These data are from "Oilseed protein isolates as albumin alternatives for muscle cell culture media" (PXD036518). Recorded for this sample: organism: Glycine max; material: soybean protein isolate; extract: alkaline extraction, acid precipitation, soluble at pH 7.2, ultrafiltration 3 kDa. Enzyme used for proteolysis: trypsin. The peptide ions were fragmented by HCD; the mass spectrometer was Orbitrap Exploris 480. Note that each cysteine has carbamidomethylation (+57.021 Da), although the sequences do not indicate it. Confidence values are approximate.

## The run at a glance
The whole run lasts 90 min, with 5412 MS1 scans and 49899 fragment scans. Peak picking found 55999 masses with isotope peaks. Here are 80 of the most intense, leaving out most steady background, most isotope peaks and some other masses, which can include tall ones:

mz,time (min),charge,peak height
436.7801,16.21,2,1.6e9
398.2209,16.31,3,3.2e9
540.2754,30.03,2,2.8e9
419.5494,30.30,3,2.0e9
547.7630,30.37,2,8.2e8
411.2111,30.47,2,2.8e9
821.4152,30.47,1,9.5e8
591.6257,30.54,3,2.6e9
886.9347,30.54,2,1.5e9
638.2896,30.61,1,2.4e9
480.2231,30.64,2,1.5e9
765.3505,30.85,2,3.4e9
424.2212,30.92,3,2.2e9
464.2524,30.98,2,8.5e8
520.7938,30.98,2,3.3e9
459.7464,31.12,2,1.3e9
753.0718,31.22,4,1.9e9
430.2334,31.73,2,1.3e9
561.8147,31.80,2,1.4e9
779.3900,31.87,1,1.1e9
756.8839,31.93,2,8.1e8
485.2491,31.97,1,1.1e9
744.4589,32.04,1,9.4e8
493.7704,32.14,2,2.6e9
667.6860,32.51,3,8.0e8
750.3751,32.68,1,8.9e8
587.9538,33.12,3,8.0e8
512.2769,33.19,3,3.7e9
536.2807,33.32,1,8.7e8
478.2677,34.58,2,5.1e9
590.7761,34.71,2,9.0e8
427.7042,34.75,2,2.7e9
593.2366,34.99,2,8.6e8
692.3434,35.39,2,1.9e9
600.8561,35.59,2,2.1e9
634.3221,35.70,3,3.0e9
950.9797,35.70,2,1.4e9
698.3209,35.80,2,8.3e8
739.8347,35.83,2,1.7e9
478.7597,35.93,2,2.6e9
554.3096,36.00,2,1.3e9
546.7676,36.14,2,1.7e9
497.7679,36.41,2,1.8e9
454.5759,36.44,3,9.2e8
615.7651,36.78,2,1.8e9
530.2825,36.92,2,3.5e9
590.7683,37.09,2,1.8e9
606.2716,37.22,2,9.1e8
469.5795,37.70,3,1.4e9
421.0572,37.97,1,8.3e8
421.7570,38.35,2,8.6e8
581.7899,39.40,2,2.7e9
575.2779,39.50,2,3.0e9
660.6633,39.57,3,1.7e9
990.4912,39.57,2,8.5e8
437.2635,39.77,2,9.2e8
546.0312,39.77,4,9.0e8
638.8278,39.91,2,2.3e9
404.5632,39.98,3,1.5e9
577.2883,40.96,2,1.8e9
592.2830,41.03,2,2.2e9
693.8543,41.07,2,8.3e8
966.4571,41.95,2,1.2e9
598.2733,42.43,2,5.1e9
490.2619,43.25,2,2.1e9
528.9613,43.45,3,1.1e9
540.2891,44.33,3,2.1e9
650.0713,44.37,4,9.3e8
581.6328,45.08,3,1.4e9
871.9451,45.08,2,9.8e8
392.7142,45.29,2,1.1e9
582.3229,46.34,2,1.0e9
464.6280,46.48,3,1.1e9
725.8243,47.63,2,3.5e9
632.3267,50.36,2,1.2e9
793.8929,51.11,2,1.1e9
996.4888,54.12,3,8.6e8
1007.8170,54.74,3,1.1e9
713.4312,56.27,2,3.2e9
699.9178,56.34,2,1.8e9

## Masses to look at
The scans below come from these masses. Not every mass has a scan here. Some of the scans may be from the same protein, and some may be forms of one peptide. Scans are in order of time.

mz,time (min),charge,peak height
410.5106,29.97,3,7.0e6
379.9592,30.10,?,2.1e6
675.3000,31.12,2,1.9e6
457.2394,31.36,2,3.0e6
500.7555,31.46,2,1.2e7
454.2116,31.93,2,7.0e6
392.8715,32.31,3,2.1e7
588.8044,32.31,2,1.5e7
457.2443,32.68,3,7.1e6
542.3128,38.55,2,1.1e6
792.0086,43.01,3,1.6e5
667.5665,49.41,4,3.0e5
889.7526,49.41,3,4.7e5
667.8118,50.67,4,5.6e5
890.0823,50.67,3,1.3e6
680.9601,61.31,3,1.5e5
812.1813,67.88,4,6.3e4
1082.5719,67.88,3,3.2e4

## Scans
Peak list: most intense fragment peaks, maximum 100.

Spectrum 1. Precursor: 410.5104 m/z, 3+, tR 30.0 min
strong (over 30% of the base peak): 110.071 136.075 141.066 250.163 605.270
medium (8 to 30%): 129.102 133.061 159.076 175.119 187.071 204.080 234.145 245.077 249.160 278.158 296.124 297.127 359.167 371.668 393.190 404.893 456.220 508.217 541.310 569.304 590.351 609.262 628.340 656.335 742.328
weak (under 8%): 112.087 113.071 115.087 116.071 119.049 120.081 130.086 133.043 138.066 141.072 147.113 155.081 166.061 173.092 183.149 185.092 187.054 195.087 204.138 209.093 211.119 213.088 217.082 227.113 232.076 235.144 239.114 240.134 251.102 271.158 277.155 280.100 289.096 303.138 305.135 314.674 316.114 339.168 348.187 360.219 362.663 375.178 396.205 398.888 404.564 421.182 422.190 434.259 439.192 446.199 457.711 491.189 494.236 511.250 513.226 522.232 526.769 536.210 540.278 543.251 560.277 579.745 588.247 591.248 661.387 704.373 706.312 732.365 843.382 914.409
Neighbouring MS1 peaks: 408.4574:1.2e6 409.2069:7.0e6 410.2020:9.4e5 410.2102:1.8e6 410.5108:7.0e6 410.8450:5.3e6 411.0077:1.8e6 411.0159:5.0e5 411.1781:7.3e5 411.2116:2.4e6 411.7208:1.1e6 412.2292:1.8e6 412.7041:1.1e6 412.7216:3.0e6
Ranking: {"ADEATHPDSMR": "99%"}
Peak annotations:
175.119 → y1
393.190 → y3
508.217 → y4
605.270 → y5
303.138 → y5++
742.328 → y6
371.668 → y6++
843.382 → y7
422.190 → y7++
914.409 → y8
457.711 → y8++
522.232 → y9++
579.745 → y10++
187.071 → b2
316.114 → b3
375.178 → y3-H2O
491.189 → y4-NH3
588.247 → y5-NH3
362.663 → y6-H2O++
513.226 → y9-H2O++
159.076 → a2
439.192 → internal EATH
110.071 → immonium H
112.087 → immonium R-NH3
Looks chimeric with: CAGVTVSK (2+), giving y1 147.113, b2 232.076, y2 234.145, b3 289.096, y4 434.259, y6 590.351, y7 661.387

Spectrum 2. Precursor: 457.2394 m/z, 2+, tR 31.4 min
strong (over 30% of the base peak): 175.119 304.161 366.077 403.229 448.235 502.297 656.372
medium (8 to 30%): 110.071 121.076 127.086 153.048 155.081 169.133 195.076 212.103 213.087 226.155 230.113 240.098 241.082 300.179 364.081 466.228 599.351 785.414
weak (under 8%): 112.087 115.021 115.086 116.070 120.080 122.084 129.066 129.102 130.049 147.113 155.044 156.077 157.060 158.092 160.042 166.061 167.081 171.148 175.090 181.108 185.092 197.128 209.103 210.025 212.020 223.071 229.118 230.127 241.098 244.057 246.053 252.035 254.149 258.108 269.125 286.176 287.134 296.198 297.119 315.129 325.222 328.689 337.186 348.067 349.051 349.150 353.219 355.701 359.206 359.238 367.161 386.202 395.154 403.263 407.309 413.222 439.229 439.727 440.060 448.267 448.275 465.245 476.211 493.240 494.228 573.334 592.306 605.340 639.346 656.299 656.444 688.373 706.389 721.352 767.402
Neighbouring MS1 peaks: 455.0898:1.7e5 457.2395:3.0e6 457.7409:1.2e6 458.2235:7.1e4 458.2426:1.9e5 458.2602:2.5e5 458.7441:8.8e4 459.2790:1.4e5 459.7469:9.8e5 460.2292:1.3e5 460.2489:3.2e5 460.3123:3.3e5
Ranking: {"QEGPVVER": "99%"}
Peak annotations:
175.119 → y1
304.161 → y2
403.229 → y3
502.297 → y4
599.351 → y5
300.179 → y5++
656.372 → y6
328.689 → y6++
785.414 → y7
258.108 → b2
315.129 → b3
158.092 → y1-NH3
386.202 → y3-NH3
639.346 → y6-NH3
767.402 → y7-H2O
240.098 → b2-H2O
241.082 → b2-NH3
297.119 → b3-H2O
395.154 → b4-NH3
493.240 → b5-H2O
494.228 → b5-NH3
592.306 → b6-H2O
721.352 → b7-H2O
230.113 → a2
287.134 → a3
448.235 → p-H2O++
127.086 → internal GP-CO
155.081 → internal GP
169.133 → internal PV-CO
197.128 → internal PV
229.118 → internal VE
254.149 → internal GPV
296.198 → internal PVV
353.219 → internal GPVV
112.087 → immonium R-NH3
241.098 → b2-H2O 13C

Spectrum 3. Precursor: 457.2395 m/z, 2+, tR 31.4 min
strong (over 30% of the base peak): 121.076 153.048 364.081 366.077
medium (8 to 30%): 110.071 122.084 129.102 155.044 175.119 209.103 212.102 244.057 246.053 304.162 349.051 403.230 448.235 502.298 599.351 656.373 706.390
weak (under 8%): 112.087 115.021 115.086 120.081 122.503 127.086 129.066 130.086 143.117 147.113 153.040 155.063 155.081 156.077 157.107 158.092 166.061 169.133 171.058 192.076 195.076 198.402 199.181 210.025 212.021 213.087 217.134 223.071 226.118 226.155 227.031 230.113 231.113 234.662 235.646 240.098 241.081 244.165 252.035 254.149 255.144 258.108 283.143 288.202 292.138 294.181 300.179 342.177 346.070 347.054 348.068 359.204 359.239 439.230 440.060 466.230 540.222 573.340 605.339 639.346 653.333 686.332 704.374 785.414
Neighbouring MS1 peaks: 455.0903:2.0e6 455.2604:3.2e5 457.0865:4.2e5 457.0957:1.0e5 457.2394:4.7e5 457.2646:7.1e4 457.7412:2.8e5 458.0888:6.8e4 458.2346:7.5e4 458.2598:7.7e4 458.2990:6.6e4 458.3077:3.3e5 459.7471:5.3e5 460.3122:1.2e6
Same precursor as scan 2 and at about the same time. The peaks in common include that scan's y1, y2, y3, y4, y5, y5++, y6 and y7.
Ranking: {"QEGPVVER": "99%"}
Peak annotations:
175.119 → y1
304.162 → y2
403.230 → y3
502.298 → y4
599.351 → y5
300.179 → y5++
656.373 → y6
785.414 → y7
258.108 → b2
157.107 → y1-H2O
158.092 → y1-NH3
639.346 → y6-NH3
240.098 → b2-H2O
241.081 → b2-NH3
230.113 → a2
448.235 → p-H2O++
254.149 → internal GPV
112.087 → immonium R-NH3

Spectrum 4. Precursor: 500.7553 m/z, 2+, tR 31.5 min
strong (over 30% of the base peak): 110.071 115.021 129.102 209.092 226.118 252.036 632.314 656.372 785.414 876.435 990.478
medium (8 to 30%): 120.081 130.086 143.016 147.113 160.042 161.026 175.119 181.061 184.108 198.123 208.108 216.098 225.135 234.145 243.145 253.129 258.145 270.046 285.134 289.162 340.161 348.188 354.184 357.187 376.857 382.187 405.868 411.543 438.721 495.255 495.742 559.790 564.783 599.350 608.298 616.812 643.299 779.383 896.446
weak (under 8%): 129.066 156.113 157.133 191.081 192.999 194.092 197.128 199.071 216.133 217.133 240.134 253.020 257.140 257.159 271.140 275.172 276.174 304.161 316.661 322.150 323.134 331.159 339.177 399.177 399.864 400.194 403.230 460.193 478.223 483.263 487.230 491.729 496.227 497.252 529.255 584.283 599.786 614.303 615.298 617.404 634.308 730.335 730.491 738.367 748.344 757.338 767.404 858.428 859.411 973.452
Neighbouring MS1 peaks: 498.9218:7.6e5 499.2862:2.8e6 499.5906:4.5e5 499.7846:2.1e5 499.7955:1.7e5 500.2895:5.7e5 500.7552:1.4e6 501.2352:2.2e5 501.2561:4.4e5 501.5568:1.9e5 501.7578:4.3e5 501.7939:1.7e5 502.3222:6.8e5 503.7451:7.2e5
Relative to scan 3, the neutral mass is about 87.03 Da heavier. Recurring here: scan 3's y1, y2, y3, y5, y6 and y7.
Ranking: {"SQEGPVVER": "90%"}
Peak annotations:
175.119 → y1
304.161 → y2
403.230 → y3
599.350 → y5
656.372 → y6
785.414 → y7
216.098 → b2
767.404 → y7-H2O
896.446 → y8-NH3
199.071 → b2-NH3

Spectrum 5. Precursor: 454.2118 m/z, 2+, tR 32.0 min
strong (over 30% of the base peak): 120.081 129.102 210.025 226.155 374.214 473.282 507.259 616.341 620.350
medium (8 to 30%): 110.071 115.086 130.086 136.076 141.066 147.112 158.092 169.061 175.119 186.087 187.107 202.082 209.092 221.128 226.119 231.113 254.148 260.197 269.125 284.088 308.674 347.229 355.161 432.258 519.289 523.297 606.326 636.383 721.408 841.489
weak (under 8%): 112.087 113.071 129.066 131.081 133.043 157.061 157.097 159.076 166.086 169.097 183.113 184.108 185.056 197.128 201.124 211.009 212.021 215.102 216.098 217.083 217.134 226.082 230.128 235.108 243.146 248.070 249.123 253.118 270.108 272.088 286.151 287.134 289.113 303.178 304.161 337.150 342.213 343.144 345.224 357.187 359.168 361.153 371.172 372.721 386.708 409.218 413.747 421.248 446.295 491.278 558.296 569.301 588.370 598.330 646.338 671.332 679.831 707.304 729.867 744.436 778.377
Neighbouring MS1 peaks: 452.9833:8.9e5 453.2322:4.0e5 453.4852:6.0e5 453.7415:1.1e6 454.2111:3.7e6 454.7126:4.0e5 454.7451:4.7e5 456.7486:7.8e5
Ranking: {"EGDVCSLK": "99%"}
Peak annotations:
147.112 → y1
260.197 → y2
347.229 → y3
507.259 → y4
606.326 → y5
778.377 → y7
129.102 → y1-H2O
130.086 → y1-NH3
169.061 → b2-H2O
284.088 → b3-H2O
159.076 → a2
133.043 → immonium C(cam)

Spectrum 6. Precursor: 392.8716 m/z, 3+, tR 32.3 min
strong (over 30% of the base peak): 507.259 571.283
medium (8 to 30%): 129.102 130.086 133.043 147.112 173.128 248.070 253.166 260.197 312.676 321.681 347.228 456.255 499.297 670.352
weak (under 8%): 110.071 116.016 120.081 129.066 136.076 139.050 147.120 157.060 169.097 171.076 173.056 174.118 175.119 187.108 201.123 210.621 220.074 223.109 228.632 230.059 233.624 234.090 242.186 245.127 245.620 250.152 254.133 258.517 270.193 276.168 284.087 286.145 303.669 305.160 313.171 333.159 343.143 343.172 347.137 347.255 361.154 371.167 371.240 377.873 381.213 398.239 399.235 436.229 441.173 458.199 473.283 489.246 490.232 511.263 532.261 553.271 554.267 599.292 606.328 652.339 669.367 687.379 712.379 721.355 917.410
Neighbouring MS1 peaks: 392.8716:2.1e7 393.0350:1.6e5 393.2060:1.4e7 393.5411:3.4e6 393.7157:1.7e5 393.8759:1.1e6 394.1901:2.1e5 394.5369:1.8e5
Compared with scan 5, this peptide measures about 269.18 Da heavier. Shared peaks include that scan's y1, y2, y3, y4 and y5.
Ranking: {"LREGDVCSLK": "99%"}
Peak annotations:
147.112 → y1
260.197 → y2
347.228 → y3
174.118 → y3++
507.259 → y4
254.133 → y4++
606.328 → y5
303.669 → y5++
721.355 → y6
532.261 → y9++
270.193 → b2
399.235 → b3
456.255 → b4
228.632 → b4++
571.283 → b5
286.145 → b5++
670.352 → b6
917.410 → b8
129.102 → y1-H2O
130.086 → y1-NH3
242.186 → y2-H2O
489.246 → y4-H2O
490.232 → y4-NH3
245.127 → y4-H2O++
245.620 → y4-NH3++
253.166 → b2-NH3
553.271 → b5-H2O
652.339 → b6-H2O
371.240 → a3
173.056 → internal GD
173.128 → internal SL-CO
201.123 → internal SL
220.074 → internal CS-CO
230.059 → internal CS-H2O
248.070 → internal CS
343.143 → internal CSL-H2O
343.172 → internal REG
347.137 → internal VCS
361.154 → internal CSL
458.199 → internal REGD
133.043 → immonium C(cam)

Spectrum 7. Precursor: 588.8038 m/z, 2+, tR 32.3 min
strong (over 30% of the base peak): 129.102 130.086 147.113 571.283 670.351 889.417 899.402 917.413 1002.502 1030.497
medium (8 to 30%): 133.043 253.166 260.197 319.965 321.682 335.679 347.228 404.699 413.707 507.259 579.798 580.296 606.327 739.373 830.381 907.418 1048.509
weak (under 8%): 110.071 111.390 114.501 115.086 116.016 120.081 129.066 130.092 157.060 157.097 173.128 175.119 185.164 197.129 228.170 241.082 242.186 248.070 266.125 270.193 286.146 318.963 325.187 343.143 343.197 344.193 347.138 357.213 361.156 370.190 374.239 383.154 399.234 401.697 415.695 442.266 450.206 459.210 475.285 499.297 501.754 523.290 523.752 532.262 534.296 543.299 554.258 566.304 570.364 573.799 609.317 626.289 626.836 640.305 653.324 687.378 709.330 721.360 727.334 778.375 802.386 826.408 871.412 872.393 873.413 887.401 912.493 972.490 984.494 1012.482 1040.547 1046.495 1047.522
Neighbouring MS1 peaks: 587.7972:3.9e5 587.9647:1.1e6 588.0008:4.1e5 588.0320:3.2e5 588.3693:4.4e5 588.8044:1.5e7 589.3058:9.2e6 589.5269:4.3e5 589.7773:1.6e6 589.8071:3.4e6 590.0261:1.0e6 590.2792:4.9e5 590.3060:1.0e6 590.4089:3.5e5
Same neutral mass as scan 6, at another charge and at about the same time. The peaks in common include scan 6's b8, y1, y2, y3, y4, y5, y6 and y9++.
Ranking: {"LREGDVCSLK": "99%"}
Peak annotations:
147.113 → y1
260.197 → y2
347.228 → y3
507.259 → y4
606.327 → y5
721.360 → y6
778.375 → y7
907.418 → y8
532.262 → y9++
270.193 → b2
399.234 → b3
571.283 → b5
286.146 → b5++
670.351 → b6
335.679 → b6++
830.381 → b7
415.695 → b7++
917.413 → b8
459.210 → b8++
1030.497 → b9
129.102 → y1-H2O
130.086 → y1-NH3
242.186 → y2-H2O
1046.495 → y9-NH3
523.752 → y9-NH3++
253.166 → b2-NH3
554.258 → b5-NH3
653.324 → b6-NH3
899.402 → b8-H2O
450.206 → b8-H2O++
1012.482 → b9-H2O
802.386 → a7
889.417 → a8
1002.502 → a9
579.798 → p-H2O++
580.296 → p-NH3++
248.070 → internal CS
343.143 → internal CSL-H2O
347.138 → internal VCS
361.156 → internal CSL
133.043 → immonium C(cam)

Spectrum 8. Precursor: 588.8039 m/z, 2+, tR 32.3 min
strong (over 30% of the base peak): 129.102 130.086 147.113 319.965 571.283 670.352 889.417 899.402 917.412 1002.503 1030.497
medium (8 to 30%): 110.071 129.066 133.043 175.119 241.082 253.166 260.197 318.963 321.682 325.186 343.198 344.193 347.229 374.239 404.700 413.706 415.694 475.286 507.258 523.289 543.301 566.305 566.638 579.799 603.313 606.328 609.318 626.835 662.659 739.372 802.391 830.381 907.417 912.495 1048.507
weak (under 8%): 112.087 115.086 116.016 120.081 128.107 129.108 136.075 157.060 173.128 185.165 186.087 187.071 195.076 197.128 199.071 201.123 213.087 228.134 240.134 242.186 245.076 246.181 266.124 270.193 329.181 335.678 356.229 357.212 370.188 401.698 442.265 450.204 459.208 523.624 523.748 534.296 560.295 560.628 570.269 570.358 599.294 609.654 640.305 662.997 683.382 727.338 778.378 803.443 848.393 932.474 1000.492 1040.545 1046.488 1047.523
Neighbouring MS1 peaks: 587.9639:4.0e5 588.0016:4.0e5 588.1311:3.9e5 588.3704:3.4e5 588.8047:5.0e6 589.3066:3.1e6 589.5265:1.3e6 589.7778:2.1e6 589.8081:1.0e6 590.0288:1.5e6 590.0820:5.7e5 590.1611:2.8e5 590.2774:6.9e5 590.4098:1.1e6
Same precursor as scan 7 and at about the same time. Shared peaks include that scan's b9, y1, y2, y3, y4, y5, y7 and y8.
Ranking: {"LREGDVCSLK": "99%"}
Peak annotations:
147.113 → y1
260.197 → y2
347.229 → y3
507.258 → y4
606.328 → y5
778.378 → y7
907.417 → y8
270.193 → b2
571.283 → b5
670.352 → b6
335.678 → b6++
830.381 → b7
415.694 → b7++
917.412 → b8
459.208 → b8++
1030.497 → b9
129.102 → y1-H2O
130.086 → y1-NH3
242.186 → y2-H2O
1046.488 → y9-NH3
523.748 → y9-NH3++
253.166 → b2-NH3
899.402 → b8-H2O
450.204 → b8-H2O++
802.391 → a7
889.417 → a8
1002.503 → a9
579.799 → p-H2O++
173.128 → internal SL-CO
187.071 → internal EG
201.123 → internal SL
112.087 → immonium R-NH3
133.043 → immonium C(cam)

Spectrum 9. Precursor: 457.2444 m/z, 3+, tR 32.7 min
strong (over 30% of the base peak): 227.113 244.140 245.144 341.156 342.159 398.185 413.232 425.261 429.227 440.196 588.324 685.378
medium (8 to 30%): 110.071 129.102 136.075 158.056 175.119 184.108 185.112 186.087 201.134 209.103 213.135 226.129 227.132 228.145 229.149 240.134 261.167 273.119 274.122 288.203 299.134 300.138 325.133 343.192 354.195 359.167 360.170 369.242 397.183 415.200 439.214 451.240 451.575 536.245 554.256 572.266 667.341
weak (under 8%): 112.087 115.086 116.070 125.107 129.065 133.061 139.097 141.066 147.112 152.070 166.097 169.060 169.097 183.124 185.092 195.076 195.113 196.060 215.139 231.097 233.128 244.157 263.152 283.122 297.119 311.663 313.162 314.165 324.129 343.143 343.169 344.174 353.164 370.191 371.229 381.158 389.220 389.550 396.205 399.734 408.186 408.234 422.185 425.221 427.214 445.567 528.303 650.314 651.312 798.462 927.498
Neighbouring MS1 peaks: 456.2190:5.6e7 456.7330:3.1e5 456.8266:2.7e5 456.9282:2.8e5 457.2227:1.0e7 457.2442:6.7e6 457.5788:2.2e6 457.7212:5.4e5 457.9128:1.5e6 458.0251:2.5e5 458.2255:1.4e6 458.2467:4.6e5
Ranking: {"EGQKELPYHLR": "99%"}
Peak annotations:
175.119 → y1
288.203 → y2
425.261 → y3
213.135 → y3++
588.324 → y4
685.378 → y5
343.192 → y5++
798.462 → y6
399.734 → y6++
927.498 → y7
528.303 → y8++
572.266 → b5
408.234 → y3-NH3
169.060 → b2-H2O
297.119 → b3-H2O
554.256 → b5-H2O
667.341 → b6-H2O
451.240 → p-H2O+++
451.575 → p-NH3+++
371.229 → internal KEL
398.185 → internal PYH
110.071 → immonium H
112.087 → immonium R-NH3
136.075 → immonium Y

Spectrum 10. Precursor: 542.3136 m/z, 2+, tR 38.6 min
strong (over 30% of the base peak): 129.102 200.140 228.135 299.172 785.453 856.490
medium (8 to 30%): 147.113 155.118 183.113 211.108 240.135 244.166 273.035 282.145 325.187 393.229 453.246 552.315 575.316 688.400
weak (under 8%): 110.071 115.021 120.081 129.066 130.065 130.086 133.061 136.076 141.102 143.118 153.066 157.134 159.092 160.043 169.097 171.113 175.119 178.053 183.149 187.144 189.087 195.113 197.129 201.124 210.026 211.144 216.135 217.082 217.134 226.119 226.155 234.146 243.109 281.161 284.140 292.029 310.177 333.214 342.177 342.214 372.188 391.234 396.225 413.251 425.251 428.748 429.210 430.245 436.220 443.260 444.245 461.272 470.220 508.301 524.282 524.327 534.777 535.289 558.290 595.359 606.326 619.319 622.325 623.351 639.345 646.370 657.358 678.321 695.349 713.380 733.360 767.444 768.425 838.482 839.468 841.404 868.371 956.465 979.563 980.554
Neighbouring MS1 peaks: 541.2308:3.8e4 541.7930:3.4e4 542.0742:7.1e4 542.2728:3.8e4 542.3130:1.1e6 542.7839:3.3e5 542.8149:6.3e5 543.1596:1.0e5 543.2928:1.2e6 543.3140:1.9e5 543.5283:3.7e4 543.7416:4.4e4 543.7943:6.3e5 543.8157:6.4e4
Ranking: {"NLAPLNQVSK": "90%"}
Peak annotations:
147.113 → y1
234.146 → y2
333.214 → y3
461.272 → y4
575.316 → y5
688.400 → y6
785.453 → y7
393.229 → y7++
856.490 → y8
428.748 → y8++
228.135 → b2
299.172 → b3
396.225 → b4
623.351 → b6
129.102 → y1-H2O
130.086 → y1-NH3
216.135 → y2-H2O
443.260 → y4-H2O
444.245 → y4-NH3
558.290 → y5-NH3
767.444 → y7-H2O
768.425 → y7-NH3
838.482 → y8-H2O
839.468 → y8-NH3
211.108 → b2-NH3
281.161 → b3-H2O
282.145 → b3-NH3
606.326 → b6-NH3
200.140 → a2
595.359 → a6
141.102 → internal AP-CO
169.097 → internal AP
183.149 → internal PL-CO
211.144 → internal PL
243.109 → internal NQ
325.187 → internal PLN
342.177 → internal NQV
429.210 → internal NQVS
453.246 → internal PLNQ
552.315 → internal PLNQV
639.345 → internal PLNQVS

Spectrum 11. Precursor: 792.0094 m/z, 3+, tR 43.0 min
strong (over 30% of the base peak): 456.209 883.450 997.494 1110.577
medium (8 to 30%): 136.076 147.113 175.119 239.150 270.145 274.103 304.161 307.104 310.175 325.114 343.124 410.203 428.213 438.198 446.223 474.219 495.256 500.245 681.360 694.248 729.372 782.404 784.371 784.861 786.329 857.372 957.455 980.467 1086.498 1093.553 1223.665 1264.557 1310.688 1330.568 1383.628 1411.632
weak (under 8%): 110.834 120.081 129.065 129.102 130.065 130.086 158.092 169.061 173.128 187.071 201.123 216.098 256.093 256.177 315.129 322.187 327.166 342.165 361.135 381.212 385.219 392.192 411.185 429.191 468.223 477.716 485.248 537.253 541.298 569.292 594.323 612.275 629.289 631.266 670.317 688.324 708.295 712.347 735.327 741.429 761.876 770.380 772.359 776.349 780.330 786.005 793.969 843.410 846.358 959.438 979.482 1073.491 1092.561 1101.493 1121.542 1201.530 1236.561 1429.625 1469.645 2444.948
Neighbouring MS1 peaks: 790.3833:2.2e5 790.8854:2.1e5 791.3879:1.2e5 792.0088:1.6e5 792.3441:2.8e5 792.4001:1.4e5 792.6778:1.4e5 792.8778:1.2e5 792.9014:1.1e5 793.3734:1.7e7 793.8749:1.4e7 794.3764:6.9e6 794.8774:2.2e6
Ranking: none found
A peptide near this m/z would explain some peaks: EGSSIINTTSVNAYK (2+), giving y1 147.113, b2 187.071, b3 274.103, y2 310.175, b4 361.135, y3 381.212, b5 474.219, y4 495.256, y5 594.323, y6 681.360, y7 782.404, y8 883.450, y9 997.494, y10 1110.577, y11 1223.665, y12 1310.688

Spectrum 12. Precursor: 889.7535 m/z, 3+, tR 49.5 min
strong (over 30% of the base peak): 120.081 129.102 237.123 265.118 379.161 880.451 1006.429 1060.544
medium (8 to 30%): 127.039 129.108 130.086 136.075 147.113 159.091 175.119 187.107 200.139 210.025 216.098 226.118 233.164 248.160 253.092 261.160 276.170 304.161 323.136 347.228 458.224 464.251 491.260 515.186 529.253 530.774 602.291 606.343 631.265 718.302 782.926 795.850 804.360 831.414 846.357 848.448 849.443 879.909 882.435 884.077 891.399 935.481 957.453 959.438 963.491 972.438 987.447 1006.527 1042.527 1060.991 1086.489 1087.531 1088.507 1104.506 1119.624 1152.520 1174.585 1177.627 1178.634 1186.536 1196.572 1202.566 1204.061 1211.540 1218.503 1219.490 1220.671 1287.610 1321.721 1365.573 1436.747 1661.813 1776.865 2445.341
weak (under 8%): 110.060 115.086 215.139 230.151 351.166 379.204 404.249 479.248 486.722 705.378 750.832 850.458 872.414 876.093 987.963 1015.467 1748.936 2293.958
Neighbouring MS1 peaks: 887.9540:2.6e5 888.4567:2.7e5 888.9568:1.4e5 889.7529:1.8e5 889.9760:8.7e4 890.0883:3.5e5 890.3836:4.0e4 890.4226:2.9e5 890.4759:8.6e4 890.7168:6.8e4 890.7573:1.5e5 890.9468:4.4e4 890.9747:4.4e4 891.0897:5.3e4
Ranking: {"TYNIFDHDPDFKNPNGWSTAVTK": "99%"}
Peak annotations:
147.113 → y1
248.160 → y2
347.228 → y3
606.343 → y6
849.443 → y8
963.491 → y9
1060.544 → y10
530.774 → y10++
1174.585 → y11
1661.813 → y15
831.414 → y15++
1776.865 → y16
957.453 → y17++
1088.507 → y19++
265.118 → b2
379.161 → b3
891.399 → b7
1006.429 → b8
1218.503 → b10
1365.573 → b11
804.360 → b13++
129.102 → y1-H2O
130.086 → y1-NH3
230.151 → y2-H2O
1042.527 → y10-H2O
795.850 → b13-NH3++
237.123 → a2
351.166 → a3
884.077 → p-NH3+++
233.164 → internal IF-CO
253.092 → internal DH
261.160 → internal IF
276.170 → internal FK
515.186 → internal FDHD
602.291 → internal PDFKN
120.081 → immonium F
136.075 → immonium Y
159.091 → immonium W

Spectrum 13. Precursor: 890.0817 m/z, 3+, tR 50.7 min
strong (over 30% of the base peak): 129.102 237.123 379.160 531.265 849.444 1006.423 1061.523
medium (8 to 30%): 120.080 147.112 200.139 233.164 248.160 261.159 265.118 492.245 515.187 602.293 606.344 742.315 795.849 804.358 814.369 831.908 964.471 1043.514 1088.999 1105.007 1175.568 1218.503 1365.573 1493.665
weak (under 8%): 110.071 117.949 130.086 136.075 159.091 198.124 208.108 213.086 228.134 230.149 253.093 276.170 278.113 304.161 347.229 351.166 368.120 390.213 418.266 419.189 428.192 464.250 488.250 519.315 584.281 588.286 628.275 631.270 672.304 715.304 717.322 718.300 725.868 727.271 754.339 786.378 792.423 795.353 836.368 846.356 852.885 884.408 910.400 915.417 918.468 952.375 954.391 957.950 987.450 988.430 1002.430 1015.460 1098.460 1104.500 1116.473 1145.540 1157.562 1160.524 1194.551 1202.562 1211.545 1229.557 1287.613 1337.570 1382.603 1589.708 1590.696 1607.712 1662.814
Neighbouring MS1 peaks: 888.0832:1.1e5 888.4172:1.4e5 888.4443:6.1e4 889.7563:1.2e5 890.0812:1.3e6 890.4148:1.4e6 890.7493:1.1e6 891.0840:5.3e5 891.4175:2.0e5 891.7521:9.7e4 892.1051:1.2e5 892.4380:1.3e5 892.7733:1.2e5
Relative to scan 12, the neutral mass is about 0.98 Da heavier. The peaks in common include scan 12's b10, b11, b13++, y1, y2, y3, y6 and y8. Shifted by that mass, divided by the ion's charge: scan 12's y9 to 964.471, y10 to 1061.523, y10++ to 531.265, y11 to 1175.568, y15 to 1662.814.
Ranking: {"TYNIFDHDPDFKNPN[Deamidated]GWSTAVTK": "99%"}
Peak annotations:
147.112 → y1
248.160 → y2
347.229 → y3
418.266 → y4
519.315 → y5
606.344 → y6
792.423 → y7
849.444 → y8
964.471 → y9
1061.523 → y10
531.265 → y10++
1175.568 → y11
588.286 → y11++
725.868 → y13++
1662.814 → y15
831.908 → y15++
957.950 → y17++
1015.460 → y18++
1088.999 → y19++
1145.540 → y20++
1202.562 → y21++
265.118 → b2
379.160 → b3
492.245 → b4
754.339 → b6
1006.423 → b8
1218.503 → b10
1365.573 → b11
1493.665 → b12
1607.712 → b13
804.358 → b13++
852.885 → b14++
910.400 → b15++
129.102 → y1-H2O
130.086 → y1-NH3
230.149 → y2-H2O
1043.514 → y10-H2O
1157.562 → y11-H2O
1589.708 → b13-H2O
1590.696 → b13-NH3
795.353 → b13-H2O++
795.849 → b13-NH3++
237.123 → a2
351.166 → a3
464.250 → a4
1337.570 → a11
884.408 → p-NH3+++
200.139 → internal NI-CO
213.086 → internal DP
228.134 → internal NI
233.164 → internal IF-CO
253.093 → internal DH
261.159 → internal IF
276.170 → internal FK
278.113 → internal YN
368.120 → internal DHD
390.213 → internal FKN
488.250 → internal PDFK
515.187 → internal FDHD
602.293 → internal PDFKN
110.071 → immonium H
120.080 → immonium F
136.075 → immonium Y
159.091 → immonium W

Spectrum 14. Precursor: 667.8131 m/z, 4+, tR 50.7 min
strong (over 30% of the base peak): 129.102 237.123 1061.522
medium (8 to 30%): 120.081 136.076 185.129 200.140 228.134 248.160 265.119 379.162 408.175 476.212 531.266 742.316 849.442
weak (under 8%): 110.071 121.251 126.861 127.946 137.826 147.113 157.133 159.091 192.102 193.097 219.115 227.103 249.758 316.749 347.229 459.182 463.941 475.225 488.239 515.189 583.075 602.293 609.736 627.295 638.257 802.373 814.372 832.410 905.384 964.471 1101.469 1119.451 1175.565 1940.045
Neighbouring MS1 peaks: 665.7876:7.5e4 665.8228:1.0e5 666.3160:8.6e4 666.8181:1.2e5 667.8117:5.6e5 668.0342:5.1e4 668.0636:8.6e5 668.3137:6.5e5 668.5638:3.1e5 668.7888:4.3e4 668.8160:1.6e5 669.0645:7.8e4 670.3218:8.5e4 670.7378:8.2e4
The same neutral mass as scan 13, in a different charge state and at about the same time. Shared peaks include that scan's y1, y2, y3, y8, y9, y10, y10++ and y11.
Ranking: {"TYNIFDHDPDFKNPN[Deamidated]GWSTAVTK": "90%"}
Peak annotations:
147.113 → y1
248.160 → y2
347.229 → y3
849.442 → y8
964.471 → y9
1061.522 → y10
531.266 → y10++
1175.565 → y11
265.119 → b2
379.162 → b3
129.102 → y1-H2O
832.410 → y8-NH3
475.225 → b4-NH3
237.123 → a2
200.140 → internal NI-CO
228.134 → internal NI
515.189 → internal FDHD
602.293 → internal PDFKN
110.071 → immonium H
120.081 → immonium F
136.076 → immonium Y
159.091 → immonium W

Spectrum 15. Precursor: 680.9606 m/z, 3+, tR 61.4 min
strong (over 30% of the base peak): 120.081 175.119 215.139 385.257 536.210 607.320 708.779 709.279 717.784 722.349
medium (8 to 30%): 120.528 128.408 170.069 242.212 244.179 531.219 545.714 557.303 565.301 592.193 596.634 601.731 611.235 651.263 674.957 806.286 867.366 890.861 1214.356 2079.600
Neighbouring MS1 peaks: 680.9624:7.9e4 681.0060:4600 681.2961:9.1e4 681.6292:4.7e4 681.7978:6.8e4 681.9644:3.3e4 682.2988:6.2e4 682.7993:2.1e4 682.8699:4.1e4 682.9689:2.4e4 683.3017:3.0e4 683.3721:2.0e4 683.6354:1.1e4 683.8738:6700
Ranking: none found

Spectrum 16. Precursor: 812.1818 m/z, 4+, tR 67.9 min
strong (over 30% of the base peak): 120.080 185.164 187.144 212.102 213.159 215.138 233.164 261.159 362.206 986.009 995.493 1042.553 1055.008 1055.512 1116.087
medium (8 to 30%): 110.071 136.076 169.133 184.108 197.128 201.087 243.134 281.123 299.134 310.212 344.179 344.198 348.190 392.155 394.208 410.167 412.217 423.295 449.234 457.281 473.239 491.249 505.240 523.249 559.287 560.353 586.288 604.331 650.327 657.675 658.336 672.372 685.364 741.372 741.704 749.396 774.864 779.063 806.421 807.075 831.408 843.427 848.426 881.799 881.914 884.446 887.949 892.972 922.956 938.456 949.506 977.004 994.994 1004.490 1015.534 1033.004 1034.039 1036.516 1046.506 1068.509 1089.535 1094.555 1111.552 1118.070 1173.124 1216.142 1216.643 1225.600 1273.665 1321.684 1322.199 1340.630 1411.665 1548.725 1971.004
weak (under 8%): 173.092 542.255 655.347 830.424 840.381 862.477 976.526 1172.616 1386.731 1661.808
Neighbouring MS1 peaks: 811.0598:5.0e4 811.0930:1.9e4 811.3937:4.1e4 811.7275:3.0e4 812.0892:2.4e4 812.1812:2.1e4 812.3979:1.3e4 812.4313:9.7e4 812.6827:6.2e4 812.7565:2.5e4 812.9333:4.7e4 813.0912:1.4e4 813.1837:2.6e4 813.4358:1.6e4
Ranking: {"FITLEPNSLFLPVLLHADMVFYVHTGSGK": "99%"}
Peak annotations:
348.190 → y4
449.234 → y5
586.288 → y6
685.364 → y7
848.426 → y8
995.493 → y9
1094.555 → y10
1225.600 → y11
1340.630 → y12
1411.665 → y13
1548.725 → y14
774.864 → y14++
1661.808 → y15
831.408 → y15++
887.949 → y16++
1971.004 → y18
986.009 → y18++
657.675 → y18+++
1042.553 → y19++
1116.087 → y20++
1172.616 → y21++
1216.142 → y22++
1321.684 → y24++
261.159 → b2
362.206 → b3
604.331 → b5
1015.534 → b9
977.004 → y18-H2O++
1034.039 → y19-NH3++
344.198 → b3-H2O
457.281 → b4-H2O
884.446 → b8-H2O
1322.199 → b23-NH3++
233.164 → a2
169.133 → internal PV-CO
184.108 → internal PN-CO
185.164 → internal VL-CO
187.144 → internal IT-CO
197.128 → internal PV
212.102 → internal PN
213.159 → internal VL
215.138 → internal IT
243.134 → internal LE
281.123 → internal PNS-H2O
299.134 → internal PNS
310.212 → internal LPV
344.179 → internal TLE
412.217 → internal PNSL
423.295 → internal LPVL
559.287 → internal PNSLF
560.353 → internal PVLLH
672.372 → internal PNSLFL
110.071 → immonium H
120.080 → immonium F
136.076 → immonium Y
1173.124 → y21++ 13C
1216.643 → y22++ 13C

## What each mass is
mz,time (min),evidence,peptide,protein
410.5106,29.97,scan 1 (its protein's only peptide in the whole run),ADEATHPDSMR,Probable aquaporin TIP3-2 (A0A1U8HKS5) (rests on one peptide)
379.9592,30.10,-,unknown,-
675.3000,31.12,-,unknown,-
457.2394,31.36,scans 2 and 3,QEGPVVER,Cupin type-1 domain-containing protein (K7K4G2)
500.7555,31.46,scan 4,SQEGPVVER,Cupin type-1 domain-containing protein (K7K4G2)
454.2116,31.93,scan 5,EGDVCSLK,Cupin type-1 domain-containing protein (K7K4G2)
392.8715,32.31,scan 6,LREGDVCSLK,Cupin type-1 domain-containing protein (K7K4G2)
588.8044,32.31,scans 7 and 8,LREGDVCSLK,Cupin type-1 domain-containing protein (K7K4G2)
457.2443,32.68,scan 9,EGQKELPYHLR,Cupin type-1 domain-containing protein (K7K4G2)
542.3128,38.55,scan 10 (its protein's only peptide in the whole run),NLAPLNQVSK,Uncharacterized GPI-anchored protein At5g19230-like domain-containing protein (C6SYG6) (rests on one peptide)
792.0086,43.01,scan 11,unknown,-
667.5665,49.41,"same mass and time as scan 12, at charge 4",TYNIFDHDPDFKNPNGWSTAVTK,Cupin type-1 domain-containing protein (K7K4G2)
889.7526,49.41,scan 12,TYNIFDHDPDFKNPNGWSTAVTK,Cupin type-1 domain-containing protein (K7K4G2)
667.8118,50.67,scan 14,TYNIFDHDPDFKNPN[Deamidated]GWSTAVTK,Cupin type-1 domain-containing protein (K7K4G2)
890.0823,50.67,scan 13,TYNIFDHDPDFKNPN[Deamidated]GWSTAVTK,Cupin type-1 domain-containing protein (K7K4G2)
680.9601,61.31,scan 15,unknown,-
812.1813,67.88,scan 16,FITLEPNSLFLPVLLHADMVFYVHTGSGK,Cupin type-1 domain-containing protein (K7K4G2)
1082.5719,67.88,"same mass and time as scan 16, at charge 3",FITLEPNSLFLPVLLHADMVFYVHTGSGK,Cupin type-1 domain-containing protein (K7K4G2)

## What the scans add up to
- Scans 2, 3, 4, 5, 6, 7, 8, 9, 12, 13, 14 and 16: 7 peptides of Cupin type-1 domain-containing protein (LOC100780895, K7K4G2). These scans cover residues 36-44, 65-104, 118-127 and 238-260 of its 614 residues.